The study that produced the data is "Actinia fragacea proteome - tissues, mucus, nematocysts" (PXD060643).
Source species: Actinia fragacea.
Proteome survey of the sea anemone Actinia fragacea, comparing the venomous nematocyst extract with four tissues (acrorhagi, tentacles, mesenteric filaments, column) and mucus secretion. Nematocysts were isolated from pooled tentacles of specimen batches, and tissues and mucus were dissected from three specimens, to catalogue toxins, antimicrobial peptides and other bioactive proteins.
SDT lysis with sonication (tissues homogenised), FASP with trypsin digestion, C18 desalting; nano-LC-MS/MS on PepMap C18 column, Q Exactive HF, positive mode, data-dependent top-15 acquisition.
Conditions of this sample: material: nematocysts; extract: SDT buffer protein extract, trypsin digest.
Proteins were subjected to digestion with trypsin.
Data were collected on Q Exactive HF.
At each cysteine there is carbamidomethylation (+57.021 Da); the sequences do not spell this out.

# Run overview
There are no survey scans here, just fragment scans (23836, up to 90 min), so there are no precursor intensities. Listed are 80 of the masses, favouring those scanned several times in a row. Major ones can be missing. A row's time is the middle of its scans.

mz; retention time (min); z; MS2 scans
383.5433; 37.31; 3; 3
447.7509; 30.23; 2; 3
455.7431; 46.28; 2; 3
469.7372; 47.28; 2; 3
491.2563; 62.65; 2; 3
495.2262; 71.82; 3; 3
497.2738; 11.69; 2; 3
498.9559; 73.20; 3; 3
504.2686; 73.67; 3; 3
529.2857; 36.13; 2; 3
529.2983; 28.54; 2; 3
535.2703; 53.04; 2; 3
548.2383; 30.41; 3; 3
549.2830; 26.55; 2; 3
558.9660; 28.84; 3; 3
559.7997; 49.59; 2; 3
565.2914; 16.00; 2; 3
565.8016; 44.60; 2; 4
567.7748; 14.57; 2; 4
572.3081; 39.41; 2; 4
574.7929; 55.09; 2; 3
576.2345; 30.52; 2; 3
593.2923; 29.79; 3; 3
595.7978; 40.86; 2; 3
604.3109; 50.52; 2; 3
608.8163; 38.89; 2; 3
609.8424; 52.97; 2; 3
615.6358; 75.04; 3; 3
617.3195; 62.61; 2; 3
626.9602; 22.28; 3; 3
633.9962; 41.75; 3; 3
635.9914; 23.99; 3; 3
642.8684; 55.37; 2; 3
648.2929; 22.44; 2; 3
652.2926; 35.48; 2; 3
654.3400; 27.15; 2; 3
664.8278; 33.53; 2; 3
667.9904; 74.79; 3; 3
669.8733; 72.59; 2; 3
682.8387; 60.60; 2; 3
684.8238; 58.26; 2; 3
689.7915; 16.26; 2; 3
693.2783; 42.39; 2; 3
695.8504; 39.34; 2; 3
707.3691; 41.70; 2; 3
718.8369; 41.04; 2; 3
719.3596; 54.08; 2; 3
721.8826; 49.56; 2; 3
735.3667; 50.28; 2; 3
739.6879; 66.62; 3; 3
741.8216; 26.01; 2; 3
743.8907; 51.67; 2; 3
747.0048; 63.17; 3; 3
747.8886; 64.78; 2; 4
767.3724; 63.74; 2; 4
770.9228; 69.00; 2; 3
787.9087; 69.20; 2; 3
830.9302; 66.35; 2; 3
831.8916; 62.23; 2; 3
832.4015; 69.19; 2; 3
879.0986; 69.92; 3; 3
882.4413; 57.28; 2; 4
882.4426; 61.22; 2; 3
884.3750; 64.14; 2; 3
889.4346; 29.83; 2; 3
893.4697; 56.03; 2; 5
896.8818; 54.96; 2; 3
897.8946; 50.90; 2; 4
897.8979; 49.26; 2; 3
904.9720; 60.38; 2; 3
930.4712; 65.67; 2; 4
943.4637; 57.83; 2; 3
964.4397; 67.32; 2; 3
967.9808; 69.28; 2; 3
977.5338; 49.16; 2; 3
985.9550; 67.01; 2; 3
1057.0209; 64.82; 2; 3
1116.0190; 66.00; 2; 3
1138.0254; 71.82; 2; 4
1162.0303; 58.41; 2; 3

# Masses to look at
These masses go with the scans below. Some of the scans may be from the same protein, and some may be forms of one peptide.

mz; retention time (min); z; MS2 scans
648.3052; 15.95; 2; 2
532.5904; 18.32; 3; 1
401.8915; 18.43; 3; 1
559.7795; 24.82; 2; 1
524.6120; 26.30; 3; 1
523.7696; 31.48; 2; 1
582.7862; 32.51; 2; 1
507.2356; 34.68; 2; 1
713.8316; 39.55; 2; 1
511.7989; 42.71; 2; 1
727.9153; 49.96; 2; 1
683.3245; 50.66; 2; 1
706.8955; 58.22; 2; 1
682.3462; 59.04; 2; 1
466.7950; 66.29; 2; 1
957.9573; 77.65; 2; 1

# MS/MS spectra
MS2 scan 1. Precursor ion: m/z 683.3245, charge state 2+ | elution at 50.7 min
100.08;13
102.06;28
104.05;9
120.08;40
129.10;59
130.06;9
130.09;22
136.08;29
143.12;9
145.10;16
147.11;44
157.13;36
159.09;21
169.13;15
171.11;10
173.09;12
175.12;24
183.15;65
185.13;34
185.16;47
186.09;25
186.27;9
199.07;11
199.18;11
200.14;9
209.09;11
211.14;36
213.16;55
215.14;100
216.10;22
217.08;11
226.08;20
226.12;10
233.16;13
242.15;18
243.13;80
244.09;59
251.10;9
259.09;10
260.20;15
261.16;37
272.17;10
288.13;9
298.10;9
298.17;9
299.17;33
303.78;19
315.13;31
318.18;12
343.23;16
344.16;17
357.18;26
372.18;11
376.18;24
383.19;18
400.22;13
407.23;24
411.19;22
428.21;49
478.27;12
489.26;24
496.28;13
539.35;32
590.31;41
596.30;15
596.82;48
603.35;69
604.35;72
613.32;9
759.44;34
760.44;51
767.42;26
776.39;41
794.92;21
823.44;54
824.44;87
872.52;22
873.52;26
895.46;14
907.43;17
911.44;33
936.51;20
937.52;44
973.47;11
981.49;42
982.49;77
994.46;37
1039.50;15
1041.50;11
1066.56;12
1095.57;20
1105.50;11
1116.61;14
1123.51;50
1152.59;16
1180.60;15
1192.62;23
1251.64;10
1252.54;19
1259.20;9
Marked peaks: 102.06 (Imm-E), 104.05 (Imm-M), 129.10 (y(1)-H2O), 130.09 (y(1)-NH3), 147.11 (y(1)), 159.09 (Imm-W), 215.14 (a(2)), 243.13 (b(2)), 261.16 (y(2)), 372.18 (b(3)), 376.18 (y(3)), 489.26 (y(4)), 590.31 (y(5)), 776.39 (y(6)), 907.43 (y(7)), 994.46 (y(8)), 1105.50 (b(9)), 1123.51 (y(9)), 1252.54 (y(10))
Interpretation: IEESMWTLDNK
Certainty: confident, 99%
Source protein: Nuclear migration protein nudC (LOC116291333, A0A6P8HF53, Actinia tenebrosa)

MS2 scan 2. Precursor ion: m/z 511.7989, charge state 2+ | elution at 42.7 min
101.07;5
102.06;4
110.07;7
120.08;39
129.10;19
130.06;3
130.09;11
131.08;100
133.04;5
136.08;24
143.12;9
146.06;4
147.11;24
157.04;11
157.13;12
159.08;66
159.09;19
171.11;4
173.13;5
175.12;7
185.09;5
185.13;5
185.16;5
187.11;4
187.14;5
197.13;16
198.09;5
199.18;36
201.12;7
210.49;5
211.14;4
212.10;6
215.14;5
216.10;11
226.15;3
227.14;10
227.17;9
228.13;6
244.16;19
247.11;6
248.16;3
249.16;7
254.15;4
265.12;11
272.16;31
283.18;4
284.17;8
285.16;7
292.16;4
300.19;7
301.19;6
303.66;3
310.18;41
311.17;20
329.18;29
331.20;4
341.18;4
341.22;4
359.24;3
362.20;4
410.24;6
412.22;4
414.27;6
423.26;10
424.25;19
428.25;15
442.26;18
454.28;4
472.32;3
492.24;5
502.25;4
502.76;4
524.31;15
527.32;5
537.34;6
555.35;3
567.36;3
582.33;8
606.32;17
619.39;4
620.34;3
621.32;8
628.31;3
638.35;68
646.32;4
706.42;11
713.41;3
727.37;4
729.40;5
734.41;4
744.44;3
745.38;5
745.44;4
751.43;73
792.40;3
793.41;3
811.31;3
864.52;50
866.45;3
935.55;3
Marked peaks: 129.10 (y(1)-H2O), 130.09 (y(1)-NH3), 131.08 (a(2)), 136.08 (Imm-Y), 147.11 (y(1)), 157.13 (internal AL-CO), 159.08 (b(2)), 185.13 (internal AL), 187.14 (internal TI-CO), 197.13 (internal TI-H2O), 198.09 (internal NT-H2O), 199.18 (internal LI-CO), 215.14 (internal TI), 216.10 (internal NT), 227.17 (internal LI), 228.13 (internal IN), 244.16 (a(3)), 254.15 (b(3)-H2O), 272.16 (b(3)), 292.16 (y(2)-H2O), 310.18 (y(2)), 311.17 (internal INT-H2O), 329.18 (internal INT), 341.22 (internal LIN), 423.26 (y(3)), 442.26 (internal LINT), 492.24 (internal NTIY), 524.31 (y(4)), 620.34 (y(5)-H2O), 621.32 (y(5)-NH3), 638.35 (y(5)), 713.41 (b(7)), 734.41 (y(6)-NH3), 751.43 (y(6)), 864.52 (y(7)), 935.55 (y(8))
Interpretation: SALINTIYK
Certainty: confident, 99%
Source protein: Uncharacterized protein LOC116304716 (LOC116304716, A0A6P8ITL4, Actinia tenebrosa)

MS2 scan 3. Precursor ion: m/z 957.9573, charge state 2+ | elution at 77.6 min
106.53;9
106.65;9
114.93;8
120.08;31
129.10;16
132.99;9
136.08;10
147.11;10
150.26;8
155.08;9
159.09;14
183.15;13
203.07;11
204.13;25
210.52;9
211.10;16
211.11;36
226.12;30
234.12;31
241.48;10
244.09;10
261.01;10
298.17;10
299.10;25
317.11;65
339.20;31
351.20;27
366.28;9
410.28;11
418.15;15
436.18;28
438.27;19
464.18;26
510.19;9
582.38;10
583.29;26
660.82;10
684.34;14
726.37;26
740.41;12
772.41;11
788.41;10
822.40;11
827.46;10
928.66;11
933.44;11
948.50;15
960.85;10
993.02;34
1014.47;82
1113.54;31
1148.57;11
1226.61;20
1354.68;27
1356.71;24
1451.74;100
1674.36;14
Marked peaks: 120.08 (Imm-F), 129.10 (y(1)-H2O), 147.11 (y(1)), 155.08 (internal PG), 159.09 (Imm-W), 203.07 (b(2)), 204.13 (y(2)), 226.12 (internal PGA), 299.10 (b(3)-H2O), 317.11 (b(3)), 339.20 (internal PGAL), 351.20 (y(3)), 436.18 (a(4)), 438.27 (internal PGALV), 464.18 (b(4)), 583.29 (y(5)), 684.34 (y(6)), 726.37 (y(14)²⁺), 1014.47 (y(9)), 1113.54 (y(10)), 1226.61 (y(11)), 1354.68 (y(13)), 1451.74 (y(14))
Interpretation: DSNFPGALVGSWTTMFGK
Certainty: confident, 99%
Source protein: Protein NipSnap homolog 1-like (LOC116293613, A0A6P8HWA2, Actinia tenebrosa)

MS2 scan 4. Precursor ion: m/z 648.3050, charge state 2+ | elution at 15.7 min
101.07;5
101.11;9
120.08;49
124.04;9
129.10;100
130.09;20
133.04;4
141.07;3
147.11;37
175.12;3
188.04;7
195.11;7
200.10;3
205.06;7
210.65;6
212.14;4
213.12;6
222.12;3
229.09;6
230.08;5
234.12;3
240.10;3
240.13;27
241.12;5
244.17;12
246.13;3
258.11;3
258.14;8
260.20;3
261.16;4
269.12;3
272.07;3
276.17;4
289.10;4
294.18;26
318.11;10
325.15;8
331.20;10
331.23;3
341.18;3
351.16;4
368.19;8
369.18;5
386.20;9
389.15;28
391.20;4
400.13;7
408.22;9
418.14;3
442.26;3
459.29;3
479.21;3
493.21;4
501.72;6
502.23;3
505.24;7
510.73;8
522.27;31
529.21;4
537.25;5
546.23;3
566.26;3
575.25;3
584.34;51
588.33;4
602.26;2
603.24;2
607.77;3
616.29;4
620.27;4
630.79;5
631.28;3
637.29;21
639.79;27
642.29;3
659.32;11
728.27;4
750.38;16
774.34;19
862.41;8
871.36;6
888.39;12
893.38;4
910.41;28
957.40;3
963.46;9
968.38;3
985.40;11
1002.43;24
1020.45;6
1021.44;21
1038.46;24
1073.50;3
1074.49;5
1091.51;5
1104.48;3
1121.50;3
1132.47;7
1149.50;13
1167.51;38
Marked peaks: 101.07 (Imm-Q), 101.11 (a(1)), 120.08 (Imm-F), 129.10 (y(1)-H2O), 130.09 (y(1)-NH3), 133.04 (Imm-C(cam)), 147.11 (y(1)), 229.09 (internal NN), 230.08 (internal DN), 240.10 (internal EQ-H2O), 240.13 (b(2)-H2O), 241.12 (b(2)-NH3), 258.11 (internal EQ), 258.14 (b(2)), 276.17 (y(2)-H2O), 289.10 (internal QC), 294.18 (y(2)), 368.19 (b(3)-H2O), 369.18 (b(3)-NH3), 386.20 (b(3)), 389.15 (internal CLD), 391.20 (y(3)-NH3), 400.13 (internal EQC-H2O), 408.22 (y(3)), 418.14 (internal EQC), 493.21 (b(8)-NH3²⁺), 501.72 (b(8)²⁺), 505.24 (y(4)-NH3), 510.73 (y(8)-H2O²⁺), 522.27 (y(4)), 529.21 (b(4)-NH3), 546.23 (b(4)), 575.25 (b(9)²⁺), 620.27 (y(5)-NH3), 637.29 (y(5)), 639.79 (parent-NH3²⁺), 642.29 (b(5)-NH3), 659.32 (b(5)), 750.38 (y(6)), 774.34 (b(6)), 871.36 (b(7)-NH3), 888.39 (b(7)), 893.38 (y(7)-NH3), 910.41 (y(7)), 985.40 (b(8)-NH3), 1002.43 (b(8)), 1020.45 (y(8)-H2O), 1021.44 (y(8)-NH3), 1038.46 (y(8)), 1121.50 (a(9)), 1132.47 (b(9)-NH3), 1149.50 (b(9)), 1167.51 (y(9))
Interpretation: KEQCLDNNFK
Certainty: confident, 99%
Source protein: Integumentary mucin C.1-like (LOC116298803, A0A6P8IC48, Actinia tenebrosa)

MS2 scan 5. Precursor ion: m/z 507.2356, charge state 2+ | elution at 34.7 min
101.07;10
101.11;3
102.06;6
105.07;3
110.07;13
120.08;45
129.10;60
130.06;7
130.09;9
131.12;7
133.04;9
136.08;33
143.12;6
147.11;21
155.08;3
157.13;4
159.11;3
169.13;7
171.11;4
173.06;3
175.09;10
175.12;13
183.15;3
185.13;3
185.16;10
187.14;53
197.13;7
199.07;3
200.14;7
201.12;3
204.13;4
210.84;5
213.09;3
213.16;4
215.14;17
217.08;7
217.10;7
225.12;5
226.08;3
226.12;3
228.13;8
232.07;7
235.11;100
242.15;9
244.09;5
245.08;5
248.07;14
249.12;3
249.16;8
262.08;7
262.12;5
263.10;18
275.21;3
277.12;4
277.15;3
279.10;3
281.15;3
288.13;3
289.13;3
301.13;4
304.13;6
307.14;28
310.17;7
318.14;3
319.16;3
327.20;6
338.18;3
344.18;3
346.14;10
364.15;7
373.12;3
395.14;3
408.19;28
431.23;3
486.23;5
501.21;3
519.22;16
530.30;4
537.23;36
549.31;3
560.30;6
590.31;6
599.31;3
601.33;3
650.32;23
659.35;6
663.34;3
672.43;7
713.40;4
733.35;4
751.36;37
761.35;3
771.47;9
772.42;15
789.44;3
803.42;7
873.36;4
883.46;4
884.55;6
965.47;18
Marked peaks: 101.11 (Imm-K), 102.06 (Imm-E), 120.08 (Imm-F), 129.10 (y(1)-H2O), 130.09 (y(1)-NH3), 133.04 (Imm-C(cam)), 147.11 (y(1)), 235.11 (a(2)), 263.10 (b(2)), 289.13 (y(2)-H2O), 307.14 (y(2)), 344.18 (internal TIE), 346.14 (b(3)-H2O), 364.15 (b(3)), 408.19 (y(3)), 519.22 (y(4)-H2O), 537.23 (y(4)), 650.32 (y(5)), 733.35 (y(6)-H2O), 751.36 (y(6))
Interpretation: DFTIETCK
Certainty: confident, 99%
Source protein: Mitochondrial carrier homolog 2-like (LOC116290744, A0A6P8HDF0, Actinia tenebrosa)

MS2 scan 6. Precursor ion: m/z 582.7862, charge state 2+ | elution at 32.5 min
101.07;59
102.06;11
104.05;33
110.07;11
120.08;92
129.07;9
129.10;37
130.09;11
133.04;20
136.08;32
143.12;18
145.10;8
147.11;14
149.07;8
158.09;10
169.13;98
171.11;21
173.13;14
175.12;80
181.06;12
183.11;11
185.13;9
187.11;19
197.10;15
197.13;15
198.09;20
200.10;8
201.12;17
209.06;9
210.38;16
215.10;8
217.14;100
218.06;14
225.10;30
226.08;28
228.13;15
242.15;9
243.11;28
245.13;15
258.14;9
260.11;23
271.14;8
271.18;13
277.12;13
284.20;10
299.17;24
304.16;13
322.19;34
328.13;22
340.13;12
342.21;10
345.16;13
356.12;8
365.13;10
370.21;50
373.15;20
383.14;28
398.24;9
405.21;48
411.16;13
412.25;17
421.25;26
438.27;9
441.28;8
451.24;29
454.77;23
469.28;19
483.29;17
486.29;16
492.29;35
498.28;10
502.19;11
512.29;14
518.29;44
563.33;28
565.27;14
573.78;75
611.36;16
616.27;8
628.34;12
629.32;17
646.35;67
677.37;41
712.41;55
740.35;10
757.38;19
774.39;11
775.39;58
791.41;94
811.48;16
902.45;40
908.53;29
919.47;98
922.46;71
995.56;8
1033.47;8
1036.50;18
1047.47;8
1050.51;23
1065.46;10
Marked peaks: 101.07 (a(1)), 102.06 (Imm-E), 120.08 (Imm-F), 158.09 (y(1)-NH3), 175.12 (y(1)), 225.10 (b(2)-H2O), 226.08 (b(2)-NH3), 243.11 (b(2)), 304.16 (y(2)), 373.15 (b(3)-NH3), 405.21 (y(3)), 502.19 (b(4)-NH3), 518.29 (y(4)), 573.78 (parent-H2O²⁺), 628.34 (y(5)-H2O), 629.32 (y(5)-NH3), 646.35 (y(5)), 757.38 (y(6)-H2O), 775.39 (y(6)), 922.46 (y(7)), 1036.50 (y(8))
Interpretation: QNFEQLTER
Certainty: confident, 99%
Source protein: Importin subunit beta-1-like (LOC116293409, A0A6P8HVS4, Actinia tenebrosa)
Likely co-fragmented peptide: IMQNNAAVFR, 2+, precursor 582.30. Ions: 245.13 (b(2)), 322.19 (y(2)), 421.25 (y(3)), 492.29 (y(4)), 563.33 (y(5)), 677.37 (y(6)), 791.41 (y(7)), 919.47 (y(8)), 1050.51 (y(9))

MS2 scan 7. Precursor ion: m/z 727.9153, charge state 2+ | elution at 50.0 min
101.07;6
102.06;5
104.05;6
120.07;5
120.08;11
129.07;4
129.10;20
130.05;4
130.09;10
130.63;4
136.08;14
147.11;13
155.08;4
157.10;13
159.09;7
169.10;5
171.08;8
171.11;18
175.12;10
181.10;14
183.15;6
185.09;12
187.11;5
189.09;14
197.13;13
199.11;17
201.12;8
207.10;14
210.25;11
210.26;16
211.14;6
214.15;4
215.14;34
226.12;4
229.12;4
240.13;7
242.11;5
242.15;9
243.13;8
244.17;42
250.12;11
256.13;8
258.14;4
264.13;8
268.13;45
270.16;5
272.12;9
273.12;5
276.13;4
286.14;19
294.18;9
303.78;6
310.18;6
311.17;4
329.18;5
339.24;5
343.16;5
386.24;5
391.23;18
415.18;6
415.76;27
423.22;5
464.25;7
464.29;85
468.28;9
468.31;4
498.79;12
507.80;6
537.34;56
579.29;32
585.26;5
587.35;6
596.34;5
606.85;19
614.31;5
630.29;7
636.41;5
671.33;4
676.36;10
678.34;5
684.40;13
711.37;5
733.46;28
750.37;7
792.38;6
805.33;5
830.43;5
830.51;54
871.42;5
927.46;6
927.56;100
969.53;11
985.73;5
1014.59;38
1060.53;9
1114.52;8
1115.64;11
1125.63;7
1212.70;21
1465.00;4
Marked peaks: 102.06 (a(1)), 129.10 (y(1)-H2O), 130.09 (y(1)-NH3), 147.11 (y(1)), 157.10 (internal SP-CO), 171.08 (internal TS-H2O), 171.11 (internal PT-CO), 181.10 (internal PT-H2O), 183.15 (internal IP-CO), 185.09 (internal SP), 189.09 (internal TS), 197.13 (internal PV), 199.11 (internal PT), 211.14 (internal IP), 215.14 (a(2)), 243.13 (b(2)), 244.17 (y(2)), 268.13 (internal PTS-H2O), 286.14 (internal PTS), 294.18 (internal PPV), 391.23 (internal PPPV), 415.76 (y(8)²⁺), 423.22 (b(4)-H2O), 464.29 (y(9)²⁺), 498.79 (y(10)-H2O²⁺), 507.80 (y(10)²⁺), 537.34 (y(5)), 587.35 (internal PPVPPV), 606.85 (y(12)²⁺), 636.41 (y(6)), 733.46 (y(7)), 830.51 (y(8)), 927.56 (y(9)), 1014.59 (y(10)), 1115.64 (y(11)), 1212.70 (y(12))
Interpretation: EIPTSPPPVPPVPK
Certainty: confident, 99%
Source protein: Dihydrolipoyllysine-residue succinyltransferase component of 2-oxoglutarate dehydrogenase complex, mitochondrial (LOC116303830, A0A6P8ISU4, Actinia tenebrosa)

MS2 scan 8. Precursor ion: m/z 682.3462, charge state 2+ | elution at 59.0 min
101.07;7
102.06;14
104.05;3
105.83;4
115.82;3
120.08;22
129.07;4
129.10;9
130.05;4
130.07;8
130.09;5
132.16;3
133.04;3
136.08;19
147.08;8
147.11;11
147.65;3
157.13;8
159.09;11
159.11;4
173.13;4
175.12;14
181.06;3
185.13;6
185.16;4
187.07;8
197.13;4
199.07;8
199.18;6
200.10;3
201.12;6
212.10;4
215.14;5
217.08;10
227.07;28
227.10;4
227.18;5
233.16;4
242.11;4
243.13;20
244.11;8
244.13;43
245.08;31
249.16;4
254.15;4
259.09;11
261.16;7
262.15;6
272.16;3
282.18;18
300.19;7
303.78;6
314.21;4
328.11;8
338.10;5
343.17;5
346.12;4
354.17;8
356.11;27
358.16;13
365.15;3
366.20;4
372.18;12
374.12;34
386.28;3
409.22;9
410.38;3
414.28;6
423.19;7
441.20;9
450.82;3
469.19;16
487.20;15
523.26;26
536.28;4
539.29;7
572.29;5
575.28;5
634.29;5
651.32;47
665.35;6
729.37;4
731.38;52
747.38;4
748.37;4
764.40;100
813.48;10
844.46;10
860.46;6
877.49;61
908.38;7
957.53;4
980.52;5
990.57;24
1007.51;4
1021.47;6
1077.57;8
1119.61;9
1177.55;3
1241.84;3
Marked peaks: 101.07 (Imm-Q), 102.06 (a(1)), 120.08 (Imm-F), 175.12 (y(1)), 199.18 (internal LL-CO), 215.14 (internal EL-CO), 217.08 (a(2)), 227.07 (b(2)-H2O), 227.18 (internal LL), 243.13 (internal EL), 245.08 (b(2)), 262.15 (y(2)), 346.12 (a(3)), 356.11 (b(3)-H2O), 358.16 (internal DEL), 374.12 (b(3)), 409.22 (y(3)), 469.19 (b(4)-H2O), 487.20 (b(4)), 523.26 (y(4)), 634.29 (y(5)-NH3), 651.32 (y(5)), 747.38 (y(6)-NH3), 764.40 (y(6)), 860.46 (y(7)-NH3), 877.49 (y(7)), 990.57 (y(8)), 1119.61 (y(9))
Interpretation: EDELLLQNFSR
Certainty: confident, 99%
Source protein: Translocon-associated protein subunit gamma (LOC116305536, A0A6P8IW79, Actinia tenebrosa)

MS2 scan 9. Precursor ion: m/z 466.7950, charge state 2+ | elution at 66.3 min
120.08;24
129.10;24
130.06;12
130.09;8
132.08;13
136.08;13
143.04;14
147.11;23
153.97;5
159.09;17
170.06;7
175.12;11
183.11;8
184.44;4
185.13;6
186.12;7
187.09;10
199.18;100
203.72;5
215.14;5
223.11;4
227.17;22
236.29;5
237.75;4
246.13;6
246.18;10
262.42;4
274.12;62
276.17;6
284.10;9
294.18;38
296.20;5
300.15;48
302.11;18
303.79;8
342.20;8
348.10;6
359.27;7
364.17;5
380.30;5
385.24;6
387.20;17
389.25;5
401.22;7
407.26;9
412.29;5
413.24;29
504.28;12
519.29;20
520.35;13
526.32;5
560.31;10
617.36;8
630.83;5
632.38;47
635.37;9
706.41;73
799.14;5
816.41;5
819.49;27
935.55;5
Marked peaks: 120.08 (Imm-F), 129.10 (y(1)-H2O), 130.09 (y(1)-NH3), 147.11 (y(1)), 185.13 (internal IA), 199.18 (a(2)), 227.17 (b(2)), 276.17 (y(2)-H2O), 294.18 (y(2)), 300.15 (internal IAD), 342.20 (internal DLL), 385.24 (a(4)), 407.26 (y(3)), 413.24 (b(4)), 520.35 (y(4)), 526.32 (b(5)), 617.36 (y(5)-H2O), 635.37 (y(5)), 706.41 (y(6)), 819.49 (y(7))
Interpretation: IIADLLFK
Certainty: confident, 99%
Source protein: Uncharacterized protein LOC116291718 (LOC116291718, A0A6P8HIT8, Actinia tenebrosa)

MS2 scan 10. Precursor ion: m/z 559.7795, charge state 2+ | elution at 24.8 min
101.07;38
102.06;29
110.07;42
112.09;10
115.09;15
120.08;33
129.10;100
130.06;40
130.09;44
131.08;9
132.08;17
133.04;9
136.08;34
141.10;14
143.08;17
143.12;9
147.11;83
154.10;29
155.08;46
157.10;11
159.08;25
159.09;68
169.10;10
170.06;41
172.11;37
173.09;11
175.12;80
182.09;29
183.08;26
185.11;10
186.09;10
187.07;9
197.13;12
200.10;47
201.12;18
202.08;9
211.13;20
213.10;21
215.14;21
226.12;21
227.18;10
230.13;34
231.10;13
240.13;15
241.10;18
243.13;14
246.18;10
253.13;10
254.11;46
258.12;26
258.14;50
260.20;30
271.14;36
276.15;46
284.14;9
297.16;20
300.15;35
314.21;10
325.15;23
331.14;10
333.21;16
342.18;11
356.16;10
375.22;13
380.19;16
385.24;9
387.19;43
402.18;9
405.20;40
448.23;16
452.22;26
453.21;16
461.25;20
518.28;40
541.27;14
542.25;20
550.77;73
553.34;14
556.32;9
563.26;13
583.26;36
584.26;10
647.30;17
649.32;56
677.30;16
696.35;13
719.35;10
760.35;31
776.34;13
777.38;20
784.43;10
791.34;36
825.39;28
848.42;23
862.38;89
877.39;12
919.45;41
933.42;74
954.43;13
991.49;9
Marked peaks: 101.07 (a(1)), 102.06 (Imm-E), 115.09 (internal AA-CO), 129.10 (y(1)-H2O), 130.09 (y(1)-NH3), 143.08 (internal AA), 147.11 (y(1)), 172.11 (a(2)), 182.09 (b(2)-H2O), 183.08 (b(2)-NH3), 200.10 (b(2)), 215.14 (internal LE-CO), 243.13 (internal LE), 253.13 (b(3)-H2O), 254.11 (b(3)-NH3), 258.14 (y(2)-H2O), 271.14 (b(3)), 276.15 (y(2)), 325.15 (b(4)-NH3), 331.14 (internal AQM), 342.18 (b(4)), 380.19 (y(6)-H2O²⁺), 387.19 (y(3)-H2O), 402.18 (internal AAQM), 405.20 (y(3)), 452.22 (b(5)-H2O), 453.21 (b(5)-NH3), 518.28 (y(4)), 550.77 (parent-H2O²⁺), 583.26 (b(6)-H2O), 649.32 (y(5)), 696.35 (b(7)-H2O), 760.35 (y(6)-NH3), 777.38 (y(6)), 825.39 (b(8)-H2O), 848.42 (y(7)), 919.45 (y(8)), 954.43 (b(9)-H2O)
Interpretation: QAAAQMLEEK
Certainty: confident, 99%
Source protein: Serine/threonine-protein kinase 25-like isoform X1 (LOC116299589, A0A6P8I6D4, Actinia tenebrosa)
Likely co-fragmented peptide: WAANNDCIR, 2+, precursor 560.25. Ions: 175.12 (y(1)), 258.12 (b(2)), 448.23 (y(3)), 563.26 (y(4)), 677.30 (y(5)), 791.34 (y(6)), 862.38 (y(7)), 933.42 (y(8))

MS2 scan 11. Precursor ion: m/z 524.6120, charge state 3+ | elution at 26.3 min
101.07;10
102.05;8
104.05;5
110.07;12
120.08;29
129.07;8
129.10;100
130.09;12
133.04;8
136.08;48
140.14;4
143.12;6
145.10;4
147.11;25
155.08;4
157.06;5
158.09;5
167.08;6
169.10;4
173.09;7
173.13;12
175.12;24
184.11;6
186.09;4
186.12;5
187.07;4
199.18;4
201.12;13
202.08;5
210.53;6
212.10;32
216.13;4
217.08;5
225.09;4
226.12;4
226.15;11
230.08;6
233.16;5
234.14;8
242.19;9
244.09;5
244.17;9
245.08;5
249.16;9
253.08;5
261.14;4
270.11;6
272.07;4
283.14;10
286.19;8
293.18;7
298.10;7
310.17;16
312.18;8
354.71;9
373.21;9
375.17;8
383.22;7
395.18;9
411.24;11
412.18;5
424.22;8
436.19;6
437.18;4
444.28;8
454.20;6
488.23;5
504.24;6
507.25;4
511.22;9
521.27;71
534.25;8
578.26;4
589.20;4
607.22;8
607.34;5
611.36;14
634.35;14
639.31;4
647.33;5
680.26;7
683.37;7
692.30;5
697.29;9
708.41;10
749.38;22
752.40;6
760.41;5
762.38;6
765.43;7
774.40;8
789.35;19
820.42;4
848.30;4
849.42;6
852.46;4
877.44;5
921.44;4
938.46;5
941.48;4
Marked peaks: 129.10 (y(1)-H2O), 130.09 (y(1)-NH3), 136.08 (Imm-Y), 147.11 (y(1)), 242.19 (b(2)), 244.09 (internal GAD), 261.14 (y(4)²⁺), 283.14 (internal PNA), 310.17 (y(2)), 375.17 (internal PNY), 424.22 (y(3)), 454.20 (internal PNAGN), 504.24 (y(4)-NH3), 511.22 (internal PNAGNG), 521.27 (y(4)), 634.35 (y(5)), 749.38 (y(6)), 752.40 (b(8)), 820.42 (y(7)), 877.44 (y(8)), 921.44 (b(10)-NH3), 938.46 (b(10))
Interpretation: LKPNAGNGADLPNYK
Certainty: confident, 99%
Source protein: Nuclear migration protein nudC (LOC116291333, A0A6P8HF53, Actinia tenebrosa)

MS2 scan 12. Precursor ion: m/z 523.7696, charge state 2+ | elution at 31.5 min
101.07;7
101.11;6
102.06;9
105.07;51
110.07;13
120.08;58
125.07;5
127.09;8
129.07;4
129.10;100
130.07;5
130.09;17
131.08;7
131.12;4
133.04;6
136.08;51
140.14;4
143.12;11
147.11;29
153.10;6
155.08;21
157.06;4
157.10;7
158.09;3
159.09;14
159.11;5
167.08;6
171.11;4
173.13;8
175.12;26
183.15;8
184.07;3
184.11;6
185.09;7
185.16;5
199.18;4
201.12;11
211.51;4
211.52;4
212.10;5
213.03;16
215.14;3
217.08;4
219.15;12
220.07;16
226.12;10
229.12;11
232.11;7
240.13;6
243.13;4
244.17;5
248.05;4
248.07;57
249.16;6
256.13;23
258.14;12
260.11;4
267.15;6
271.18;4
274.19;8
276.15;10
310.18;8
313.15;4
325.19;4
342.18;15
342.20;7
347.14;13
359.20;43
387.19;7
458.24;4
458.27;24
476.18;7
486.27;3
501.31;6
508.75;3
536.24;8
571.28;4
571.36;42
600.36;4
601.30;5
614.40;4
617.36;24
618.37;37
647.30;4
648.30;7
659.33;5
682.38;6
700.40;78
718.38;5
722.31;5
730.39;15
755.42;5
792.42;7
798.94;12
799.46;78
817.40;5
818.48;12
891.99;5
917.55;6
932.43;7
Marked peaks: 102.06 (Imm-E), 133.04 (Imm-C(cam)), 158.09 (y(1)-NH3), 175.12 (y(1)), 220.07 (a(2)), 248.07 (b(2)), 342.18 (y(3)-NH3), 342.20 (internal VEL), 347.14 (b(3)), 359.20 (y(3)), 458.27 (y(4)), 476.18 (b(4)), 571.36 (y(5)), 682.38 (y(6)-H2O), 700.40 (y(6)), 799.46 (y(7))
Interpretation: SCVELVPSR
Certainty: confident, 99%
Source protein: Uncharacterized protein LOC116296722 (LOC116296722, A0A6P8HZ03, Actinia tenebrosa)

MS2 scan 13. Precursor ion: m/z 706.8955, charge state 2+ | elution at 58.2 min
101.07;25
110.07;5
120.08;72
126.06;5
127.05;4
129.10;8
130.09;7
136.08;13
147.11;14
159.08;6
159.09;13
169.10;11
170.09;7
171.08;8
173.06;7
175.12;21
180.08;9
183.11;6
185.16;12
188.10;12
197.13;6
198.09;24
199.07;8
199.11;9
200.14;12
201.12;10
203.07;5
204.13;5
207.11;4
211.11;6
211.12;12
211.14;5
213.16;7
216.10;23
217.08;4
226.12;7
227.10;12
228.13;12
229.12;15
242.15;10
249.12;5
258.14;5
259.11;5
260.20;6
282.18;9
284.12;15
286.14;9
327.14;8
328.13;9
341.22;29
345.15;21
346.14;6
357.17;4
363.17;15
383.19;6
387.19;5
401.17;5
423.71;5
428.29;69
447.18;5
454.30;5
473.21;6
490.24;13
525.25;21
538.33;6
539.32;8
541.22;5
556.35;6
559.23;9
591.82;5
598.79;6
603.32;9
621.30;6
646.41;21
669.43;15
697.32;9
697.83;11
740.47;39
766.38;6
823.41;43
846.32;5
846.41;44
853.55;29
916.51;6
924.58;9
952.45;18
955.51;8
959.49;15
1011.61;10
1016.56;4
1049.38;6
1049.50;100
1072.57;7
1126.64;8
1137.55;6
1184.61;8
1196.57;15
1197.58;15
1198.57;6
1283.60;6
Marked peaks: 101.07 (Imm-Q), 129.10 (y(1)-H2O), 130.09 (y(1)-NH3), 147.11 (y(1)), 173.06 (b(2)), 258.14 (a(3)), 260.20 (y(2)), 282.18 (internal PAL), 286.14 (b(3)), 387.19 (internal LDSA), 401.17 (b(4)), 428.29 (y(4)), 539.32 (y(5)-NH3), 541.22 (b(6)-H2O), 556.35 (y(5)), 559.23 (b(6)), 669.43 (y(6)), 740.47 (y(7)), 853.55 (y(8)), 924.58 (y(9)), 1011.61 (y(10)), 1126.64 (y(11))
Interpretation: GDLDSAIALQPALK isolated at M+1
Certainty: fairly confident, 90%
Source protein: Superoxide dismutase (LOC116292528, A0A6P8HSS1, Actinia tenebrosa)

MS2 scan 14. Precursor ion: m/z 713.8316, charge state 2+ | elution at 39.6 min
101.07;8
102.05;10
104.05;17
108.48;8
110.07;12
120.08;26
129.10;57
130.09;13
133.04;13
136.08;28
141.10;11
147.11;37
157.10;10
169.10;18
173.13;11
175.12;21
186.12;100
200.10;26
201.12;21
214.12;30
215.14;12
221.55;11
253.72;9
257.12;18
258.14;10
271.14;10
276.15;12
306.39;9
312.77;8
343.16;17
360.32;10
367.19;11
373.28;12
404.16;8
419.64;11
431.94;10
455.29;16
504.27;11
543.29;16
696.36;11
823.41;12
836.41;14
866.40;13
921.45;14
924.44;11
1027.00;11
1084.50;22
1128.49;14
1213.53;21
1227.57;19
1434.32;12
Marked peaks: 102.05 (Imm-E), 104.05 (Imm-M), 120.08 (Imm-F), 129.10 (y(1)-H2O), 130.09 (y(1)-NH3), 147.11 (y(1)), 186.12 (a(2)), 214.12 (b(2)), 258.14 (y(2)-H2O), 276.15 (y(2)), 343.16 (b(3)), 504.27 (y(4)), 836.41 (y(7)), 1084.50 (y(9)), 1213.53 (y(10))
Interpretation: NVETM[+15.9949]NFADIEK
Certainty: confident, 99%
Source protein: Dihydrolipoyllysine-residue succinyltransferase component of 2-oxoglutarate dehydrogenase complex, mitochondrial (LOC116303830, A0A6P8ISU4, Actinia tenebrosa)

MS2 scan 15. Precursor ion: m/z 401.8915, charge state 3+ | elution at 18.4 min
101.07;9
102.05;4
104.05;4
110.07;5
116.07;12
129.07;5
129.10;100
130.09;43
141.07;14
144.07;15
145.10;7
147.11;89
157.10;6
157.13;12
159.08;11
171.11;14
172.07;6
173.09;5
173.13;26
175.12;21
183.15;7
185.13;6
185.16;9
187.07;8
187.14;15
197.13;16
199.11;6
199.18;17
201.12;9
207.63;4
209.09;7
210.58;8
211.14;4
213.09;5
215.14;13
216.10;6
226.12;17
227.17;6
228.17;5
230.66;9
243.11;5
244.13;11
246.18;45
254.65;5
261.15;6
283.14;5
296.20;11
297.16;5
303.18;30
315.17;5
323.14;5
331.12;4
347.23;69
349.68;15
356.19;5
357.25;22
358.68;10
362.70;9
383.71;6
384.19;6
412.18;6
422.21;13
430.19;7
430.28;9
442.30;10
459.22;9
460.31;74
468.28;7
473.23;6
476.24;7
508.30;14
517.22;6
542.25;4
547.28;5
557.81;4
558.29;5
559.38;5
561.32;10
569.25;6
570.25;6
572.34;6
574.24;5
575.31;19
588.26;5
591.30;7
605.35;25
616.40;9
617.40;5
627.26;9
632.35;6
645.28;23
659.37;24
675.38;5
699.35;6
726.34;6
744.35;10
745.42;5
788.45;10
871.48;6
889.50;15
Marked peaks: 129.10 (y(1)-H2O), 130.09 (y(1)-NH3), 147.11 (y(1)), 159.08 (a(2)), 187.07 (b(2)), 228.17 (y(2)-H2O), 230.66 (y(4)²⁺), 246.18 (y(2)), 297.16 (b(3)-H2O), 315.17 (b(3)), 323.14 (b(7)²⁺), 331.12 (internal TGDG), 347.23 (y(3)), 442.30 (y(4)-H2O), 460.31 (y(4)), 473.23 (b(5)), 557.81 (y(11)-H2O²⁺), 559.38 (y(5)), 570.25 (b(6)-H2O), 588.26 (b(6)), 616.40 (y(6)), 645.28 (b(7)), 726.34 (b(8)-H2O), 744.35 (b(8)), 788.45 (y(8)), 871.48 (y(9)-H2O), 889.50 (y(9))
Interpretation: ADKTGDGVITVK
Certainty: confident, 99%
Source protein: Calcyphosin-like protein (LOC116299150, A0A6P8ICR7, Actinia tenebrosa)

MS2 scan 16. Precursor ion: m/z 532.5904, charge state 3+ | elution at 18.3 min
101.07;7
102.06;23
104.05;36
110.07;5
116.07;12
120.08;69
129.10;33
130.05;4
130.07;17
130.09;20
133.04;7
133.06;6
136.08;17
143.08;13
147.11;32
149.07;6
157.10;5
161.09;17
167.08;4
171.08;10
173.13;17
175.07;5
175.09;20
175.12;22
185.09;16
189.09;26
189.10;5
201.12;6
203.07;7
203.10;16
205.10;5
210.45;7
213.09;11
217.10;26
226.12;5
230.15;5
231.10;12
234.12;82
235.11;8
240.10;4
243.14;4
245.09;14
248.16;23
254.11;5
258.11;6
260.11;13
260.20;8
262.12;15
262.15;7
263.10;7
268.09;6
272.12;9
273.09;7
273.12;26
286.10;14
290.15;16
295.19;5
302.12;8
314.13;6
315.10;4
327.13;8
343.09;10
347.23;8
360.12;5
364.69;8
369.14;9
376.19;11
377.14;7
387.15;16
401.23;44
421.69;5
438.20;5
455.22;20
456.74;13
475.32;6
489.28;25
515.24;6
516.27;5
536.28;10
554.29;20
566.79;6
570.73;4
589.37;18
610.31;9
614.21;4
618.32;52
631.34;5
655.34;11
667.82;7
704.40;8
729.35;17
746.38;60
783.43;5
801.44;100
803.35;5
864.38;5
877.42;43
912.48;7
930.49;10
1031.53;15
Marked peaks: nothing assigned
Interpretation: no reliable match

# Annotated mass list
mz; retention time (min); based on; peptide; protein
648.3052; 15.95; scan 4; KEQCLDNNFK; Integumentary mucin C.1-like (A0A6P8IC48)
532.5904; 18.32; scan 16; unknown; -
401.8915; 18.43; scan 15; ADKTGDGVITVK; Calcyphosin-like protein (A0A6P8ICR7)
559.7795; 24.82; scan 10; QAAAQMLEEK; Serine/threonine-protein kinase 25-like isoform X1 (A0A6P8I6D4)
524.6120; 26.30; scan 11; LKPNAGNGADLPNYK; Nuclear migration protein nudC (A0A6P8HF53)
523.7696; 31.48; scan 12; SCVELVPSR; Uncharacterized protein LOC116296722 (A0A6P8HZ03)
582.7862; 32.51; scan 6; QNFEQLTER; Importin subunit beta-1-like (A0A6P8HVS4)
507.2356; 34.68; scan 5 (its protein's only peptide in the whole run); DFTIETCK; Mitochondrial carrier homolog 2-like (A0A6P8HDF0) (rests on one peptide)
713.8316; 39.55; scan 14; NVETM[+15.9949]NFADIEK; Dihydrolipoyllysine-residue succinyltransferase component of 2-oxoglutarate dehydrogenase complex, mitochondrial (A0A6P8ISU4)
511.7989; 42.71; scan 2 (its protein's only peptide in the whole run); SALINTIYK; Uncharacterized protein LOC116304716 (A0A6P8ITL4) (rests on one peptide)
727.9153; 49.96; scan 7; EIPTSPPPVPPVPK; Dihydrolipoyllysine-residue succinyltransferase component of 2-oxoglutarate dehydrogenase complex, mitochondrial (A0A6P8ISU4)
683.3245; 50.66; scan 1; IEESMWTLDNK; Nuclear migration protein nudC (A0A6P8HF53)
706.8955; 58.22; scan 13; GDLDSAIALQPALK isolated at M+1; Superoxide dismutase (A0A6P8HSS1)
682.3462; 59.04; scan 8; EDELLLQNFSR; Translocon-associated protein subunit gamma (A0A6P8IW79)
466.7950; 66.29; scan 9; IIADLLFK; Uncharacterized protein LOC116291718 (A0A6P8HIT8)
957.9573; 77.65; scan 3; DSNFPGALVGSWTTMFGK; Protein NipSnap homolog 1-like (A0A6P8HWA2)

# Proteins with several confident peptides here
- Scans 1 and 11: 2 peptides of Nuclear migration protein nudC (LOC116291333, A0A6P8HF53, Actinia tenebrosa). These scans cover residues 151-165 and 220-230 of its 322 residues.
- Scans 7 and 14: 2 peptides of Dihydrolipoyllysine-residue succinyltransferase component of 2-oxoglutarate dehydrogenase complex, mitochondrial (LOC116303830, A0A6P8ISU4, Actinia tenebrosa). These scans cover residues 202-215 and 359-370 of its 478 residues.